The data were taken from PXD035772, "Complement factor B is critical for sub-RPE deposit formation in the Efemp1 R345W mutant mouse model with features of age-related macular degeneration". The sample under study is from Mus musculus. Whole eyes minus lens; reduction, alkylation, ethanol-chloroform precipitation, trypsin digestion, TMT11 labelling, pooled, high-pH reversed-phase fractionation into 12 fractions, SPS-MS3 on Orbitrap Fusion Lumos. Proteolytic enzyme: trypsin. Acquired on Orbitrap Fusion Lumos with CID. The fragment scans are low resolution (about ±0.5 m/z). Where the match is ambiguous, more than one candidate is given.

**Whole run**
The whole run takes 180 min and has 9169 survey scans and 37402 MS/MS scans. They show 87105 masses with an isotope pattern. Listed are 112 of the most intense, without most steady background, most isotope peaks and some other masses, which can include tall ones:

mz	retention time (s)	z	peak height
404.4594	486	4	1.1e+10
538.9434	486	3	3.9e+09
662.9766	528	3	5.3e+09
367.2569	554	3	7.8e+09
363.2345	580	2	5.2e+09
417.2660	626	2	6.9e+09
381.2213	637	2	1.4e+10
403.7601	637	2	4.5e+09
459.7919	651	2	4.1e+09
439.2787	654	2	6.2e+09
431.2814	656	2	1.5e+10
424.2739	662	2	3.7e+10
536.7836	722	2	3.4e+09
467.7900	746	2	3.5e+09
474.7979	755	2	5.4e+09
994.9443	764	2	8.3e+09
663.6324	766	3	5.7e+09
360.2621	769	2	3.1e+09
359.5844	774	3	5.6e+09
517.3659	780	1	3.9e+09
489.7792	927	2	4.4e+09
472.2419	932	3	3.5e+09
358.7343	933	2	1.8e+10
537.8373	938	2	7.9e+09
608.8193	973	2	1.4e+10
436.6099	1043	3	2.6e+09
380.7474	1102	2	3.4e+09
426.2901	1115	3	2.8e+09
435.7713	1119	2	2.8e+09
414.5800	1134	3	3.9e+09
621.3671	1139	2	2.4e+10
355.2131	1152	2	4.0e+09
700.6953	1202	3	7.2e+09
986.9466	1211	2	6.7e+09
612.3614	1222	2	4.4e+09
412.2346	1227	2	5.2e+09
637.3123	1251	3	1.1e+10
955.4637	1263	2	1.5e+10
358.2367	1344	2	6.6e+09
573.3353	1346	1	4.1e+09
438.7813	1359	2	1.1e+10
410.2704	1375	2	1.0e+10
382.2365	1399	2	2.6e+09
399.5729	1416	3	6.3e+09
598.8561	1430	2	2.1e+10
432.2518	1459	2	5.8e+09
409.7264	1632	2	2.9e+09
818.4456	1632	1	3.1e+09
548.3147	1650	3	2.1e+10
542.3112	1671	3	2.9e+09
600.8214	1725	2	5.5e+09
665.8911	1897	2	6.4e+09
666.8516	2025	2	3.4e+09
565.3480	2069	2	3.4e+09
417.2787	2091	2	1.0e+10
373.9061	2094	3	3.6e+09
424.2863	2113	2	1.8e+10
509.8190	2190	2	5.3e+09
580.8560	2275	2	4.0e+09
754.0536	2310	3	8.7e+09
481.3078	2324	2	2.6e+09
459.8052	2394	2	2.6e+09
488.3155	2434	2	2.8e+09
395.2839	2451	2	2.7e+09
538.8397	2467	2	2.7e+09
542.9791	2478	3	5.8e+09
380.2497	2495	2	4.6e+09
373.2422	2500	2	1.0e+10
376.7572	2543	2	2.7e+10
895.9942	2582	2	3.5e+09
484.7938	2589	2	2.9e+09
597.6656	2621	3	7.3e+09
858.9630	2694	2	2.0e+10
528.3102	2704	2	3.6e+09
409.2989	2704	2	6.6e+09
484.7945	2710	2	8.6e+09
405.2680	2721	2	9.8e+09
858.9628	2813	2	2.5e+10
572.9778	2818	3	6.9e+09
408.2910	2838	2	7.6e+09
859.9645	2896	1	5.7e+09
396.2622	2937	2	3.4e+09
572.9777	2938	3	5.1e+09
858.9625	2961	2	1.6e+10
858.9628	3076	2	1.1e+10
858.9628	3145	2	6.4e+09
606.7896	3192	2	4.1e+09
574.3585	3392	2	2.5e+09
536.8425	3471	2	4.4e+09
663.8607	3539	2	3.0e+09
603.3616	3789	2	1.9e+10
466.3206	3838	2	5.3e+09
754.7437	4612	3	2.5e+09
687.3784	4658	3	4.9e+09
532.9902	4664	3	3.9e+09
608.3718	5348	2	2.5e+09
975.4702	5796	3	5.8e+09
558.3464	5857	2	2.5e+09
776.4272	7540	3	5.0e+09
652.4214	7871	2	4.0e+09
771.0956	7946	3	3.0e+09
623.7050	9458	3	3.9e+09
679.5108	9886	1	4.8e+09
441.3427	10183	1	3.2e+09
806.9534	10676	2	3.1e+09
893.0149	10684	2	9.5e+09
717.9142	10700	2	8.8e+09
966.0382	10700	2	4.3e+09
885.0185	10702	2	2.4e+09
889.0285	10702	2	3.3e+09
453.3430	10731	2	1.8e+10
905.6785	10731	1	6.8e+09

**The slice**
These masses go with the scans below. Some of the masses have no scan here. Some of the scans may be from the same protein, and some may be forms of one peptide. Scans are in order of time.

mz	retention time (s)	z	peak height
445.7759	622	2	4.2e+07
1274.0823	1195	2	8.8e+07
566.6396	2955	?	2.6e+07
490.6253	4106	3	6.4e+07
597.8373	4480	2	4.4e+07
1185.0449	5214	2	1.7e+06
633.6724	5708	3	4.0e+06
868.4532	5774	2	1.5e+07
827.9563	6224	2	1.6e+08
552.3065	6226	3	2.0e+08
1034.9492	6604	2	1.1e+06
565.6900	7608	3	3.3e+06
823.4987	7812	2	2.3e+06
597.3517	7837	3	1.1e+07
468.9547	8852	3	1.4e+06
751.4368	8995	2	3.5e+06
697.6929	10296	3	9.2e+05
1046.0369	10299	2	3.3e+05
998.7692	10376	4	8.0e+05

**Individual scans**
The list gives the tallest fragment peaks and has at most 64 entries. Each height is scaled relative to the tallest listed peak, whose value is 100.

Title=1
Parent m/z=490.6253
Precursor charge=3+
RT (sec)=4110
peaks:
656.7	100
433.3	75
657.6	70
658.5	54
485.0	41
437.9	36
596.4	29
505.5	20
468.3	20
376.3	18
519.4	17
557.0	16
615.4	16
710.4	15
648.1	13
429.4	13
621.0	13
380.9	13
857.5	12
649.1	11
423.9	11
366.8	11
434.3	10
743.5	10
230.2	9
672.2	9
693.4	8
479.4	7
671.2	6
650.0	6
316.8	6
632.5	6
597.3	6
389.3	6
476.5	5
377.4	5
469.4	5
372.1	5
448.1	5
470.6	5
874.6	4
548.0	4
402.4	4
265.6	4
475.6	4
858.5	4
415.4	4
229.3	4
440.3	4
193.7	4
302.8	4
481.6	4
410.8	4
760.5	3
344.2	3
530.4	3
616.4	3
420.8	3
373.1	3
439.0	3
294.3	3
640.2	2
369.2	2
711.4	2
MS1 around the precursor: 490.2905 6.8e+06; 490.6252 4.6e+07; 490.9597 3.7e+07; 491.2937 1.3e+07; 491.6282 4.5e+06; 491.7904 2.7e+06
Fragment annotation:
- 376.3: y(1)+ +K[TMT6plex]
- 433.3: y(2)+ +G
- 596.4: y(3)+ +Y
- 710.4: y(4)+ +N
- 193.7: b(1)++ +[TMT6plex]-R
- 632.5: b(3)+ +VF
- 316.8: b(3)++
- 760.5: b(4)+ +Q
- 380.9: b(4)++
- 874.6: b(5)+ +N
- 437.9: b(5)++
- 519.4: b(6)++ +Y
- 548.0: b(7)++ +G
- 693.4: y(4)-NH3+
- 468.3: b(2)-NH3+
- 615.4: b(3)-NH3+
- 743.5: b(4)-NH3+
- 857.5: b(5)-NH3+
- 485.0: p-H2O+++
- 377.4: y(1)+ M+1
- 434.3: y(2)+ M+1
- 469.4: b(2)-NH3+ M+1
- 597.3: y(3)+ M+1
- 616.4: b(3)-NH3+ M+1
- 711.4: y(4)+ M+1
- 858.5: b(5)-NH3+ M+1
ID: [TMT6plex]-RVFQNYGK[TMT6plex]
P(correct): 99%
Close rivals: none close

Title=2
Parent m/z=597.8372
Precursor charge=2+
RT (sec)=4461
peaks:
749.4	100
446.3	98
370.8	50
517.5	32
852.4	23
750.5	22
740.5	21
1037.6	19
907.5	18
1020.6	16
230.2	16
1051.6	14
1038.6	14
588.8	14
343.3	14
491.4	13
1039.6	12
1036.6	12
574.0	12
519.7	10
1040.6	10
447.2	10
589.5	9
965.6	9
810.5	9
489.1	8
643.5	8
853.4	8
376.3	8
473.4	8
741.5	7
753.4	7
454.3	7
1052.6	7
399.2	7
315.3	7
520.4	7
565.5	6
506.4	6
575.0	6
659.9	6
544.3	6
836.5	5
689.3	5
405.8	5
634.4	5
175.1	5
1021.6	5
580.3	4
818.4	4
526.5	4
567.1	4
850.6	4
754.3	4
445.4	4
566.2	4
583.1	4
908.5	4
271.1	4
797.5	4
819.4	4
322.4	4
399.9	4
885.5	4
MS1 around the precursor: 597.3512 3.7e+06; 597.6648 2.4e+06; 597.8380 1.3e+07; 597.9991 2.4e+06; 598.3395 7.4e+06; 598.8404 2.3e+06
Fragment annotation:
- 175.1: y(1)+ +R
- 446.3: y(4)+ +SAL
- 689.3: y(6)+ +QD
- 852.4: y(7)+ +Y
- 343.3: b(1)+ +[TMT6plex]-I
- 506.4: b(2)+ +Y
- 634.4: b(3)+ +Q
- 749.4: b(4)+ +D
- 836.5: b(5)+ +S
- 907.5: b(6)+ +A
- 1020.6: b(7)+ +L
- 271.1: y(2)-NH3+
- 544.3: y(5)-NH3+
- 818.4: b(5)-H2O+
- 315.3: a(1)+
- 588.8: p-H2O++
- 447.2: y(4)+ M+1
- 750.5: b(4)+ M+1
- 853.4: y(7)+ M+1
- 908.5: b(6)+ M+1
- 1021.6: b(7)+ M+1
ID: [TMT6plex]-IYQDSALR
P(correct): 99%
Close rivals: none close

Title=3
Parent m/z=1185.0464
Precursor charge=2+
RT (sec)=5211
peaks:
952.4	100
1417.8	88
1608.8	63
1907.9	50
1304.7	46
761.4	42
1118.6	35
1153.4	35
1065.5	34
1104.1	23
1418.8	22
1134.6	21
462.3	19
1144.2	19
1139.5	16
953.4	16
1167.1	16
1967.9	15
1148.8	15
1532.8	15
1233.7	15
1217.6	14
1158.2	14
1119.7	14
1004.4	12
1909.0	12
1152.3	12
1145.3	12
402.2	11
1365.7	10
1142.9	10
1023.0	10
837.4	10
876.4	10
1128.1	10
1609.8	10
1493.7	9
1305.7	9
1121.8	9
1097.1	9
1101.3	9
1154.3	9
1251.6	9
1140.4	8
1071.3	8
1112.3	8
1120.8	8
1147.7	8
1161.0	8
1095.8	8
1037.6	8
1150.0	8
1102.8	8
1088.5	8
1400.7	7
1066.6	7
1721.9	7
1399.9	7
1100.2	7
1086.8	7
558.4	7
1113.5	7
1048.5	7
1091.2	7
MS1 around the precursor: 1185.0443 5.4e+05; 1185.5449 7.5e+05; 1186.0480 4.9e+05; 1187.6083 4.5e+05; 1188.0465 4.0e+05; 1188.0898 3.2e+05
Fragment annotation:
- 462.3: y(4)+
- 761.4: y(7)+ +LAD
- 876.4: y(8)+ +D
- 1004.4: y(9)+ +Q
- 1118.6: y(10)+ +N
- 1217.6: y(11)+ +V
- 1304.7: y(12)+ +S
- 1417.8: y(13)+ +L
- 1532.8: y(14)+ +D
- 1967.9: y(17)+ +RC[Trioxidation]Q
- 402.2: b(2)+ +[TMT6plex]-GD
- 558.4: b(3)+ +R
- 837.4: b(5)+ +C[Trioxidation]Q
- 952.4: b(6)+ +D
- 1065.5: b(7)+ +L
- 1251.6: b(9)+ +SV
- 1365.7: b(10)+ +N
- 1493.7: b(11)+ +Q
- 1608.8: b(12)+ +D
- 1721.9: b(13)+ +L
- 1907.9: b(15)+ +AD
- 1399.9: y(13)-H2O+
- 1400.7: y(13)-NH3+
- 1048.5: b(7)-NH3+
- 1134.6: b(8)-H2O+
- 1233.7: b(9)-H2O+
- 1037.6: a(7)+
- 953.4: b(6)+ M+1
- 1066.6: b(7)+ M+1
- 1119.7: y(10)+ M+1
- 1305.7: y(12)+ M+1
- 1418.8: y(13)+ M+1
- 1609.8: b(12)+ M+1
- 1909.0: b(15)+ M+1
ID: [TMT6plex]-GDRC[Trioxidation]QDLSVNQDLADTDAR
P(correct): 85%
Close rivals: anything else (15%)

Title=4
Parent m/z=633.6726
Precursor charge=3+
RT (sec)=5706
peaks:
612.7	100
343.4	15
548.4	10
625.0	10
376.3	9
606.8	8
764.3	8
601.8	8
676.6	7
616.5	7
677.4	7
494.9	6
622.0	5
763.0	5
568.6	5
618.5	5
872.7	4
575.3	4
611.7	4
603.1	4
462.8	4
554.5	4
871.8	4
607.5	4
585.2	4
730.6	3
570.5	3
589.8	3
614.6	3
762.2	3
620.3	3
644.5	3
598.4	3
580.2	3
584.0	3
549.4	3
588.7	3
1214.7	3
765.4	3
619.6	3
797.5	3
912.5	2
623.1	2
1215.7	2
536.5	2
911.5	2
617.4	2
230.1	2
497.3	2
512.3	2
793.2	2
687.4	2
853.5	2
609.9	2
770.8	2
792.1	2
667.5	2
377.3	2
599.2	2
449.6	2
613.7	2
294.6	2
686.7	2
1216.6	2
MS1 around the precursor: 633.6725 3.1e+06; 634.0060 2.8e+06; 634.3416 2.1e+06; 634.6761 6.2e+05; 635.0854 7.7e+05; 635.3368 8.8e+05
Fragment annotation:
- 376.3: y(1)+ +K[TMT6plex]
- 548.4: y(3)+ +GD
- 764.3: y(5)+ +SE
- 911.5: y(6)+ +F
- 1214.7: y(9)+ +GVM[Oxidation]
- 343.4: b(4)++
- 494.9: b(7)++ +GVM[Oxidation]
- 568.6: b(8)++ +F
- 676.6: b(10)++ +SE
- 377.3: y(1)+ M+1
- 549.4: y(3)+ M+1
- 765.4: y(5)+ M+1
- 1215.7: y(9)+ M+1
ID: [TMT6plex]-RAIDGVM[Oxidation]FSEGDK[TMT6plex]
P(correct): 99%
Close rivals: none close

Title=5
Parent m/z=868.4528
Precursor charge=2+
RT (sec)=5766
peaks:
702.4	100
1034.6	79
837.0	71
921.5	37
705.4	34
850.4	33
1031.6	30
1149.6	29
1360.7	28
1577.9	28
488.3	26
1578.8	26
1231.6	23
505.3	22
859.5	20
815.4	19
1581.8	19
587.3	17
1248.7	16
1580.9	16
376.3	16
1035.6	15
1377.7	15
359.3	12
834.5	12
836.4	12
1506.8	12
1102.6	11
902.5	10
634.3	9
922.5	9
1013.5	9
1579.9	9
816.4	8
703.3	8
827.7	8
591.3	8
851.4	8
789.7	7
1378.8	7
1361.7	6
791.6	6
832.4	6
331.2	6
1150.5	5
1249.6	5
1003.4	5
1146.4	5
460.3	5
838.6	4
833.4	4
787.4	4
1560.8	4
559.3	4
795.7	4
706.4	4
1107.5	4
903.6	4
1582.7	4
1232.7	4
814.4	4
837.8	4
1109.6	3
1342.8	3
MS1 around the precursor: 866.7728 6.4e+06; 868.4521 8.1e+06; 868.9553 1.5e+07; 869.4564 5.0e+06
Fragment annotation:
- 376.3: y(1)+ +K[TMT6plex]
- 505.3: y(2)+ +E
- 634.3: y(3)+ +E
- 705.4: y(4)+ +A
- 834.5: y(5)+ +E
- 921.5: y(6)+ +S
- 1034.6: y(7)+ +I
- 1149.6: y(8)+ +D
- 1248.7: y(9)+ +V
- 1377.7: y(10)+ +E
- 359.3: b(1)+ +[TMT6plex]-E
- 488.3: b(2)+ +E
- 587.3: b(3)+ +V
- 702.4: b(4)+ +D
- 815.4: b(5)+ +I
- 902.5: b(6)+ +S
- 1031.6: b(7)+ +E
- 1102.6: b(8)+ +A
- 1231.6: b(9)+ +E
- 1360.7: b(10)+ +E
- 1013.5: b(7)-H2O+
- 1342.8: b(10)-H2O+
- 331.2: a(1)+
- 460.3: a(2)+
- 559.3: a(3)+
- 787.4: a(5)+
- 859.5: p-H2O++
- 703.3: b(4)+ M+1
- 706.4: y(4)+ M+1
- 816.4: b(5)+ M+1
- 922.5: y(6)+ M+1
- 1035.6: y(7)+ M+1
- 1150.5: y(8)+ M+1
- 1232.7: b(9)+ M+1
- 1249.6: y(9)+ M+1
- 1361.7: b(10)+ M+1
- 1378.8: y(10)+ M+1
ID: [TMT6plex]-EEVDISEAEEK[TMT6plex]
P(correct): 99%
Close rivals: none close

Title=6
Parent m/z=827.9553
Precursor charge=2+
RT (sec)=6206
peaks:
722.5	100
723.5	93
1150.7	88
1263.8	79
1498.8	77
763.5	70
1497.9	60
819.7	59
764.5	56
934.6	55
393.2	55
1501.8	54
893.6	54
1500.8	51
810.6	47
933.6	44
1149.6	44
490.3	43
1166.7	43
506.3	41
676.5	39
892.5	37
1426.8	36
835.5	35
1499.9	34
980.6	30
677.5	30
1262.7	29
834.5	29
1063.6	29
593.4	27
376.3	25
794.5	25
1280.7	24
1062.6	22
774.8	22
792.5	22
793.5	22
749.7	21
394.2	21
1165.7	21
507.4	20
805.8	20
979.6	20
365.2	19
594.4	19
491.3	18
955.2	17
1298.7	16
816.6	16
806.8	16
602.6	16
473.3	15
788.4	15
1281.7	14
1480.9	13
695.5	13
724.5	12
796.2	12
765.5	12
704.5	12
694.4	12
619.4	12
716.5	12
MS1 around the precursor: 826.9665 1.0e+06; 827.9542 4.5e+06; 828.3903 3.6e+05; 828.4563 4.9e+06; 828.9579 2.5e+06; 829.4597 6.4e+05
Fragment annotation:
- 376.3: y(1)+ +K[TMT6plex]
- 490.3: y(2)+ +N
- 619.4: y(3)+ +E
- 676.5: y(4)+ +G
- 763.5: y(5)+ +S
- 834.5: y(6)+ +A
- 933.6: y(7)+ +V
- 1062.6: y(8)+ +E
- 1149.6: y(9)+ +S
- 1262.7: y(10)+ +L
- 393.2: b(1)+ +[TMT6plex]-Y
- 506.3: b(2)+ +L
- 593.4: b(3)+ +S
- 722.5: b(4)+ +E
- 892.5: b(6)+ +VA
- 979.6: b(7)+ +S
- 1165.7: b(9)+ +GE
- 473.3: y(2)-NH3+
- 816.6: y(6)-H2O+
- 704.5: b(4)-H2O+
- 365.2: a(1)+
- 694.4: a(4)+
- 394.2: b(1)+ M+1
- 491.3: y(2)+ M+1
ID: [TMT6plex]-YLSEVASGENK[TMT6plex]
P(correct): 99%
Close rivals: none close

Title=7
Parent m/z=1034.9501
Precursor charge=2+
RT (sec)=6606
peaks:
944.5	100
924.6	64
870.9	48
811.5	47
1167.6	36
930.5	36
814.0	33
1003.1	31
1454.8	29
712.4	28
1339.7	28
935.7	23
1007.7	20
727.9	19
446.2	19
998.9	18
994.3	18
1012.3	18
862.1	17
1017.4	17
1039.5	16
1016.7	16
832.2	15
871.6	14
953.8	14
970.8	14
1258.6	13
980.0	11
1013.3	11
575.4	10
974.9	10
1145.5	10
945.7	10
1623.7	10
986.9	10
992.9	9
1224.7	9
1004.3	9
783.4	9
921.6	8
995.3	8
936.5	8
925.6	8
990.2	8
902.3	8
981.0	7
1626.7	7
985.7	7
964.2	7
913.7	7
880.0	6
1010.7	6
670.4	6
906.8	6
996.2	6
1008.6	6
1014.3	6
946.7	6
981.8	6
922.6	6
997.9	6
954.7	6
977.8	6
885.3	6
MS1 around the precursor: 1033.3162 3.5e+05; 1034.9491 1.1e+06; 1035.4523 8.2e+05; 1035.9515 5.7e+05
Fragment annotation:
- 902.3: y(8)+
- 1145.5: y(10)+ +DQ
- 1258.6: y(11)+ +I
- 1623.7: y(14)+ +EHV
- 446.2: b(2)+ +[TMT6plex]-TD
- 575.4: b(3)+ +E
- 712.4: b(4)+ +H
- 811.5: b(5)+ +V
- 924.6: b(6)+ +I
- 1039.5: b(7)+ +D
- 1167.6: b(8)+ +Q
- 1224.7: b(9)+ +G
- 1339.7: b(10)+ +D
- 1454.8: b(11)+ +D
- 727.9: b(11)++
- 1626.7: b(13)+ +GD
- 814.0: b(13)++
- 870.9: b(14)++ +N
- 944.5: b(15)++ +F
- 783.4: a(5)+
- 925.6: b(6)+ M+1
ID: [TMT6plex]-TDEHVIDQGDDGDNFY
P(correct): 99%
Close rivals: none close

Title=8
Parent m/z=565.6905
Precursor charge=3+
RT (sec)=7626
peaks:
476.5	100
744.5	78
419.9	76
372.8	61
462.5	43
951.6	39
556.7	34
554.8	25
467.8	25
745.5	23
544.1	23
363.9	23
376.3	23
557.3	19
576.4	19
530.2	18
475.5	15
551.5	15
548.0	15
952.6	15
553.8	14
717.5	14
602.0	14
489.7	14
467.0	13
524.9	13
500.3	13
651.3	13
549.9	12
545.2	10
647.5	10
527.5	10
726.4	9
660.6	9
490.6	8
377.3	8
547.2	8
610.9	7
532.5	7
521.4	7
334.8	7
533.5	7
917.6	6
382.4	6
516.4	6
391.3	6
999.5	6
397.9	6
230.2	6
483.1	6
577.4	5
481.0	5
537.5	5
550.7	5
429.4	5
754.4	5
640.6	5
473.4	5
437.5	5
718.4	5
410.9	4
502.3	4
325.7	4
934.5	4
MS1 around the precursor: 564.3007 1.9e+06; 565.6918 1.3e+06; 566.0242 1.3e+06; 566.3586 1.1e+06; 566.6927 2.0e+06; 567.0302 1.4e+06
Fragment annotation:
- 376.3: y(1)+ +K[TMT6plex]
- 475.5: y(2)+ +V
- 576.4: y(3)+ +T
- 647.5: y(4)+ +A
- 744.5: y(5)+ +P
- 372.8: y(5)++
- 429.4: y(6)++ +L
- 334.8: b(4)++
- 391.3: b(5)++ +L
- 419.9: b(6)++ +G
- 951.6: b(7)+ +L
- 476.5: b(7)++
- 524.9: b(8)++ +P
- 610.9: b(10)++ +AT
- 660.6: b(11)++ +V
- 726.4: y(5)-H2O+
- 410.9: b(6)-H2O++
- 551.5: b(9)-H2O++
- 602.0: b(10)-H2O++
- 377.3: y(1)+ M+1
- 577.4: y(3)+ M+1
- 745.5: y(5)+ M+1
- 952.6: b(7)+ M+1
ID: [TMT6plex]-SIHTLGLPATVK[TMT6plex]
P(correct): 99%
Close rivals: none close

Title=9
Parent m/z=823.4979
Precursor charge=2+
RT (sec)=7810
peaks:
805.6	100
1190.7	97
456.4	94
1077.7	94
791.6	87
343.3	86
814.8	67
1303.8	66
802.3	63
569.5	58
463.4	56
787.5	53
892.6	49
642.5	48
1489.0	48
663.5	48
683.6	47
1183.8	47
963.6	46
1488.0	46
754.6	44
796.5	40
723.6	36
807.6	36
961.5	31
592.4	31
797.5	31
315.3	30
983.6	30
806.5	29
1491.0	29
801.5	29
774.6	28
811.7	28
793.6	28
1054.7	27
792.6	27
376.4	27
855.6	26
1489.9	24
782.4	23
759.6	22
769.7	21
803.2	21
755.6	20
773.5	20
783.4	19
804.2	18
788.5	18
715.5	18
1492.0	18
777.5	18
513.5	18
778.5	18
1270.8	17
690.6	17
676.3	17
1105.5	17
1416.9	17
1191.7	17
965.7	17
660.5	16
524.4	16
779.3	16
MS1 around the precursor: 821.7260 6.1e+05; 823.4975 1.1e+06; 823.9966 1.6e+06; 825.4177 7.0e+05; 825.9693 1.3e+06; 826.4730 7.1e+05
Fragment annotation:
- 376.4: y(1)+ +K[TMT6plex]
- 463.4: y(2)+ +S
- 592.4: y(3)+ +E
- 663.5: y(4)+ +A
- 791.6: y(5)+ +Q
- 892.6: y(6)+ +T
- 963.6: y(7)+ +A
- 1077.7: y(8)+ +N
- 1190.7: y(9)+ +L
- 1303.8: y(10)+ +I
- 343.3: b(1)+ +[TMT6plex]-L
- 456.4: b(2)+ +I
- 569.5: b(3)+ +L
- 683.6: b(4)+ +N
- 754.6: b(5)+ +A
- 855.6: b(6)+ +T
- 983.6: b(7)+ +Q
- 1054.7: b(8)+ +A
- 1183.8: b(9)+ +E
- 1270.8: b(10)+ +S
- 773.5: y(5)-H2O+
- 774.6: y(5)-NH3+
- 965.7: b(7)-H2O+
- 315.3: a(1)+
- 814.8: p-H2O++
- 755.6: b(5)+ M+1
- 792.6: y(5)+ M+1
- 1191.7: y(9)+ M+1
ID: [TMT6plex]-LILNATQAESK[TMT6plex]
P(correct): 99%
Close rivals: none close

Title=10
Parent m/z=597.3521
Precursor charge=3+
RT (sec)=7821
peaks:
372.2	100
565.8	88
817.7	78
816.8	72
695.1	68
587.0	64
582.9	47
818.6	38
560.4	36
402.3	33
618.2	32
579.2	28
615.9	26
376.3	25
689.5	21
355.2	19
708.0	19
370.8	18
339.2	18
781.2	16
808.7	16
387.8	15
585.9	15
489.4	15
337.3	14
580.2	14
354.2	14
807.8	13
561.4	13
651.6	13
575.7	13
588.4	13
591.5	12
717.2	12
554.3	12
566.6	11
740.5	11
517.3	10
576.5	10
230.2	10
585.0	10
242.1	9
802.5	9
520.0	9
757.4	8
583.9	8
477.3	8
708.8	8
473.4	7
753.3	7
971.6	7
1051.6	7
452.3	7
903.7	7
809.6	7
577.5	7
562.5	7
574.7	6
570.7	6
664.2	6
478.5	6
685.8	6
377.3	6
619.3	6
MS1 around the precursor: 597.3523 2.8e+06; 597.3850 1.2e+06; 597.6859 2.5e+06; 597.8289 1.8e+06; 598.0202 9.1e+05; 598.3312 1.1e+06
Fragment annotation:
- 376.3: y(1)+ +K[TMT6plex]
- 489.4: y(2)+ +L
- 560.4: y(3)+ +A
- 689.5: y(4)+ +E
- 802.5: y(5)+ +L
- 903.7: y(6)+ +T
- 452.3: y(6)++
- 587.0: y(8)++ +RL
- 695.1: y(10)++ +TD
- 402.3: b(2)+ +[TMT6plex]-GD
- 618.2: b(4)+ +TD
- 387.8: b(5)++ +R
- 615.9: b(9)++
- 651.6: b(10)++ +A
- 708.0: b(11)++ +L
- 757.4: b(5)-NH3+
- 971.6: b(7)-NH3+
- 591.5: p-H2O+++
- 377.3: y(1)+ M+1
- 561.4: y(3)+ M+1
- 619.3: b(4)+ M+1
ID: [TMT6plex]-GDTDRLTLEALK[TMT6plex]
P(correct): 99%
Close rivals: none close

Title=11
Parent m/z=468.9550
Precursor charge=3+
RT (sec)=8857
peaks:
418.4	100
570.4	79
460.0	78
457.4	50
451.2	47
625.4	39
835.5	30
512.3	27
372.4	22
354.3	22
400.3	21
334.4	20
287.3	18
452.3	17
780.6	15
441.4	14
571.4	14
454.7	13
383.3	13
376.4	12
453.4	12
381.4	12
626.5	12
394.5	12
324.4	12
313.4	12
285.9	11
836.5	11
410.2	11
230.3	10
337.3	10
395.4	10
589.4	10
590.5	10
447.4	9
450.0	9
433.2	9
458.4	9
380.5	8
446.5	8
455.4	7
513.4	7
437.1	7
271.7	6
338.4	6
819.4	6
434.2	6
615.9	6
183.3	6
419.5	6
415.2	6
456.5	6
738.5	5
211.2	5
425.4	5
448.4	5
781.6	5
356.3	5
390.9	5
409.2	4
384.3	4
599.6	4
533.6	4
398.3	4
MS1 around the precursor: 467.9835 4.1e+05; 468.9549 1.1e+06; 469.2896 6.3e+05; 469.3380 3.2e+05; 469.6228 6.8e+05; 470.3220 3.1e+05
Fragment annotation:
- 383.3: y(3)+ +AHR
- 512.3: y(4)+ +E
- 625.4: y(5)+ +L
- 313.4: y(5)++
- 738.5: y(6)+ +I
- 835.5: y(7)+ +P
- 418.4: y(7)++
- 457.4: b(2)+ +[TMT6plex]-NL
- 570.4: b(3)+ +I
- 780.6: b(5)+ +PI
- 390.9: b(5)++
- 447.4: b(6)++ +L
- 615.9: b(9)++ +EAH
- 384.3: y(3)+ M+1
- 458.4: b(2)+ M+1
- 513.4: y(4)+ M+1
- 571.4: b(3)+ M+1
- 626.5: y(5)+ M+1
- 781.6: b(5)+ M+1
- 836.5: y(7)+ M+1
ID: [TMT6plex]-NLIPILEAHR
P(correct): 99%
Close rivals: none close

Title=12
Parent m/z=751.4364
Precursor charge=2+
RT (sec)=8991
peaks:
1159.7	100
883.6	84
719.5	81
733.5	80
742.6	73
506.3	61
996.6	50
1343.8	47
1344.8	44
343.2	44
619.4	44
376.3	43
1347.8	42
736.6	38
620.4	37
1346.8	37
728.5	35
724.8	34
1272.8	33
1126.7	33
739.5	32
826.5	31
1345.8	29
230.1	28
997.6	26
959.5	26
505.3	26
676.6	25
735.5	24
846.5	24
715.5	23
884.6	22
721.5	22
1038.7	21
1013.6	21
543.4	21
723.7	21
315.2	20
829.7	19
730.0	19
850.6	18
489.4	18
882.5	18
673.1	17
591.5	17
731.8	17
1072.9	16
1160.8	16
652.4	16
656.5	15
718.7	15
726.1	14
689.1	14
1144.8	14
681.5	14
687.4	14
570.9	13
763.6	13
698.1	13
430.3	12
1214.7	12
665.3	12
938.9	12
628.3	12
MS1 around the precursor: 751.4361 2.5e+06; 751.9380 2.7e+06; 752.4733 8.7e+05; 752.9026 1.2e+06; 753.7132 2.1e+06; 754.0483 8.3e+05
Fragment annotation:
- 376.3: y(1)+ +K[TMT6plex]
- 505.3: y(2)+ +E
- 652.4: y(3)+ +F
- 739.5: y(4)+ +S
- 826.5: y(5)+ +S
- 883.6: y(6)+ +G
- 996.6: y(7)+ +I
- 1159.7: y(8)+ +Y
- 343.2: b(1)+ +[TMT6plex]-I
- 506.3: b(2)+ +Y
- 619.4: b(3)+ +I
- 676.6: b(4)+ +G
- 763.6: b(5)+ +S
- 850.6: b(6)+ +S
- 997.6: b(7)+ +F
- 1126.7: b(8)+ +E
- 721.5: y(4)-H2O+
- 315.2: a(1)+
- 591.5: a(3)+
- 735.5: a(5)+
- 742.6: p-H2O++
- 884.6: y(6)+ M+1
- 1160.8: y(8)+ M+1
ID: [TMT6plex]-IYIGSSFEK[TMT6plex]
P(correct): 99%
Close rivals: none close

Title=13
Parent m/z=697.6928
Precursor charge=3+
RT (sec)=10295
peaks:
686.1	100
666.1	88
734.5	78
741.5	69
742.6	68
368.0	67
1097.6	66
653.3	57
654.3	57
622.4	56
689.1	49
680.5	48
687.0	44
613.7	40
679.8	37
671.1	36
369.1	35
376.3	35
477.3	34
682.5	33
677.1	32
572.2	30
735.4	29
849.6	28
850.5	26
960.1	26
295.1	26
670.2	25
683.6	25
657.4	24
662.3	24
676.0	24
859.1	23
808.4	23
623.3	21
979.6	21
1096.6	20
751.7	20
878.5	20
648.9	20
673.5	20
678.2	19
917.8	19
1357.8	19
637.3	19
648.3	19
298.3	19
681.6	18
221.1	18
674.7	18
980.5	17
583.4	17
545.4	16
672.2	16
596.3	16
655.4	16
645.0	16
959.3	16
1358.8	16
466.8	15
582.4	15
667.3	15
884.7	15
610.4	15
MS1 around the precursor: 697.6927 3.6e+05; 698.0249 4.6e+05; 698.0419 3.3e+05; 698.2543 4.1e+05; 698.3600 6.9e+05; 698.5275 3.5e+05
Fragment annotation:
- 376.3: y(1)+ +K[TMT6plex]
- 477.3: y(2)+ +T
- 637.3: y(3)+ +C[Carbamidomethyl]
- 734.5: y(4)+ +P
- 368.0: y(4)++
- 979.6: b(6)+
- 572.2: b(7)++ +Y
- 622.4: b(8)++ +T
- 1357.8: b(9)+ +N
- 679.8: b(9)++
- 808.4: b(11)++ +PC[Carbamidomethyl]
- 735.4: y(4)+ M+1
- 980.5: b(6)+ M+1
- 1358.8: b(9)+ M+1
ID: [TMT6plex]-FITIC[Carbamidomethyl]DYTNPC[Carbamidomethyl]TK[TMT6plex]
P(correct): 90%
Close rivals: none close

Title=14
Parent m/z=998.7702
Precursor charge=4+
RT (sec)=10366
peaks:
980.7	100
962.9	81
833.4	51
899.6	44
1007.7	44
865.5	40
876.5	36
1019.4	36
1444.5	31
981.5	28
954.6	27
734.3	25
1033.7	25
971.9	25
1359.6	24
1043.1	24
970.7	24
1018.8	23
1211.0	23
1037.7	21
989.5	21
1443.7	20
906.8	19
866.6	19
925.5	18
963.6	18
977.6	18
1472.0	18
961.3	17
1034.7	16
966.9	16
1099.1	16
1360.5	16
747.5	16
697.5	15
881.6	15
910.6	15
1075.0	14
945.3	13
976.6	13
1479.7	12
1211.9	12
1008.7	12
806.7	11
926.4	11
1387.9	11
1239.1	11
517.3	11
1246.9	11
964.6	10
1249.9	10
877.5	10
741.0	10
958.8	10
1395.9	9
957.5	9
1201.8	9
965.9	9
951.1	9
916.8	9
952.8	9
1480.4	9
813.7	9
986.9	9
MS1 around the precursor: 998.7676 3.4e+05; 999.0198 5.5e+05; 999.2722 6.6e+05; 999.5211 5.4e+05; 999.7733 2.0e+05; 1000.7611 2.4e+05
Fragment annotation: no assignments
ID: unidentified

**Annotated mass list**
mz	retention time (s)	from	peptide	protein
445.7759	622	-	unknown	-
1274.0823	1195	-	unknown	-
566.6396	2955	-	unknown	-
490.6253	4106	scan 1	[TMT6plex]-RVFQNYGK[TMT6plex]	Anxa1
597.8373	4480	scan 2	[TMT6plex]-IYQDSALR	Arpin
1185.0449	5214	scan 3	[TMT6plex]-GDRC[Trioxidation]QDLSVNQDLADTDAR	Anxa1
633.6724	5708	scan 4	[TMT6plex]-RAIDGVM[Oxidation]FSEGDK[TMT6plex]	Ncam2
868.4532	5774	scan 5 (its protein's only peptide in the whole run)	[TMT6plex]-EEVDISEAEEK[TMT6plex]	Sdc2 (rests on one peptide)
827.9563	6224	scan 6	[TMT6plex]-YLSEVASGENK[TMT6plex]	Ywhab
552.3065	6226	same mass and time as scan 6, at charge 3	[TMT6plex]-YLSEVASGENK[TMT6plex]	Ywhab
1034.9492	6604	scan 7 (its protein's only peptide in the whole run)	[TMT6plex]-TDEHVIDQGDDGDNFY	Prkar2a (rests on one peptide)
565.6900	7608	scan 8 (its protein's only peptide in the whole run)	[TMT6plex]-SIHTLGLPATVK[TMT6plex]	Mmp3 (rests on one peptide)
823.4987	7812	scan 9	[TMT6plex]-LILNATQAESK[TMT6plex]	Ywhab
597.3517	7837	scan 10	[TMT6plex]-GDTDRLTLEALK[TMT6plex]	Arpin
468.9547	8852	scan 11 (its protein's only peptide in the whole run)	[TMT6plex]-NLIPILEAHR	Dock6 (rests on one peptide)
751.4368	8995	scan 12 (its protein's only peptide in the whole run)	[TMT6plex]-IYIGSSFEK[TMT6plex]	Cpb2 (rests on one peptide)
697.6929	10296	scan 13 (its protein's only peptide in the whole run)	[TMT6plex]-FITIC[Carbamidomethyl]DYTNPC[Carbamidomethyl]TK[TMT6plex]	Myd88 (rests on one peptide)
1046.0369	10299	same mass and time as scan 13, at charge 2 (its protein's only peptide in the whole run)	[TMT6plex]-FITIC[Carbamidomethyl]DYTNPC[Carbamidomethyl]TK[TMT6plex]	Myd88 (rests on one peptide)
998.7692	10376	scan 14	unknown	-

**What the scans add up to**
- Scans 1 and 3: 2 peptides of Annexin A1 (Anxa1, P10107). These scans cover residues 186-204 and 235-242 of its 346 residues.
- Scans 2 and 10: 2 peptides of Arpin (Arpin, Q9D0A3). These scans cover residues 4-11 and 106-117 of its 226 residues.
- Scans 6 and 9: 2 peptides of 14-3-3 protein beta/alpha (Ywhab, Q9CQV8). These scans cover residues 107-117 and 130-140 of its 246 residues.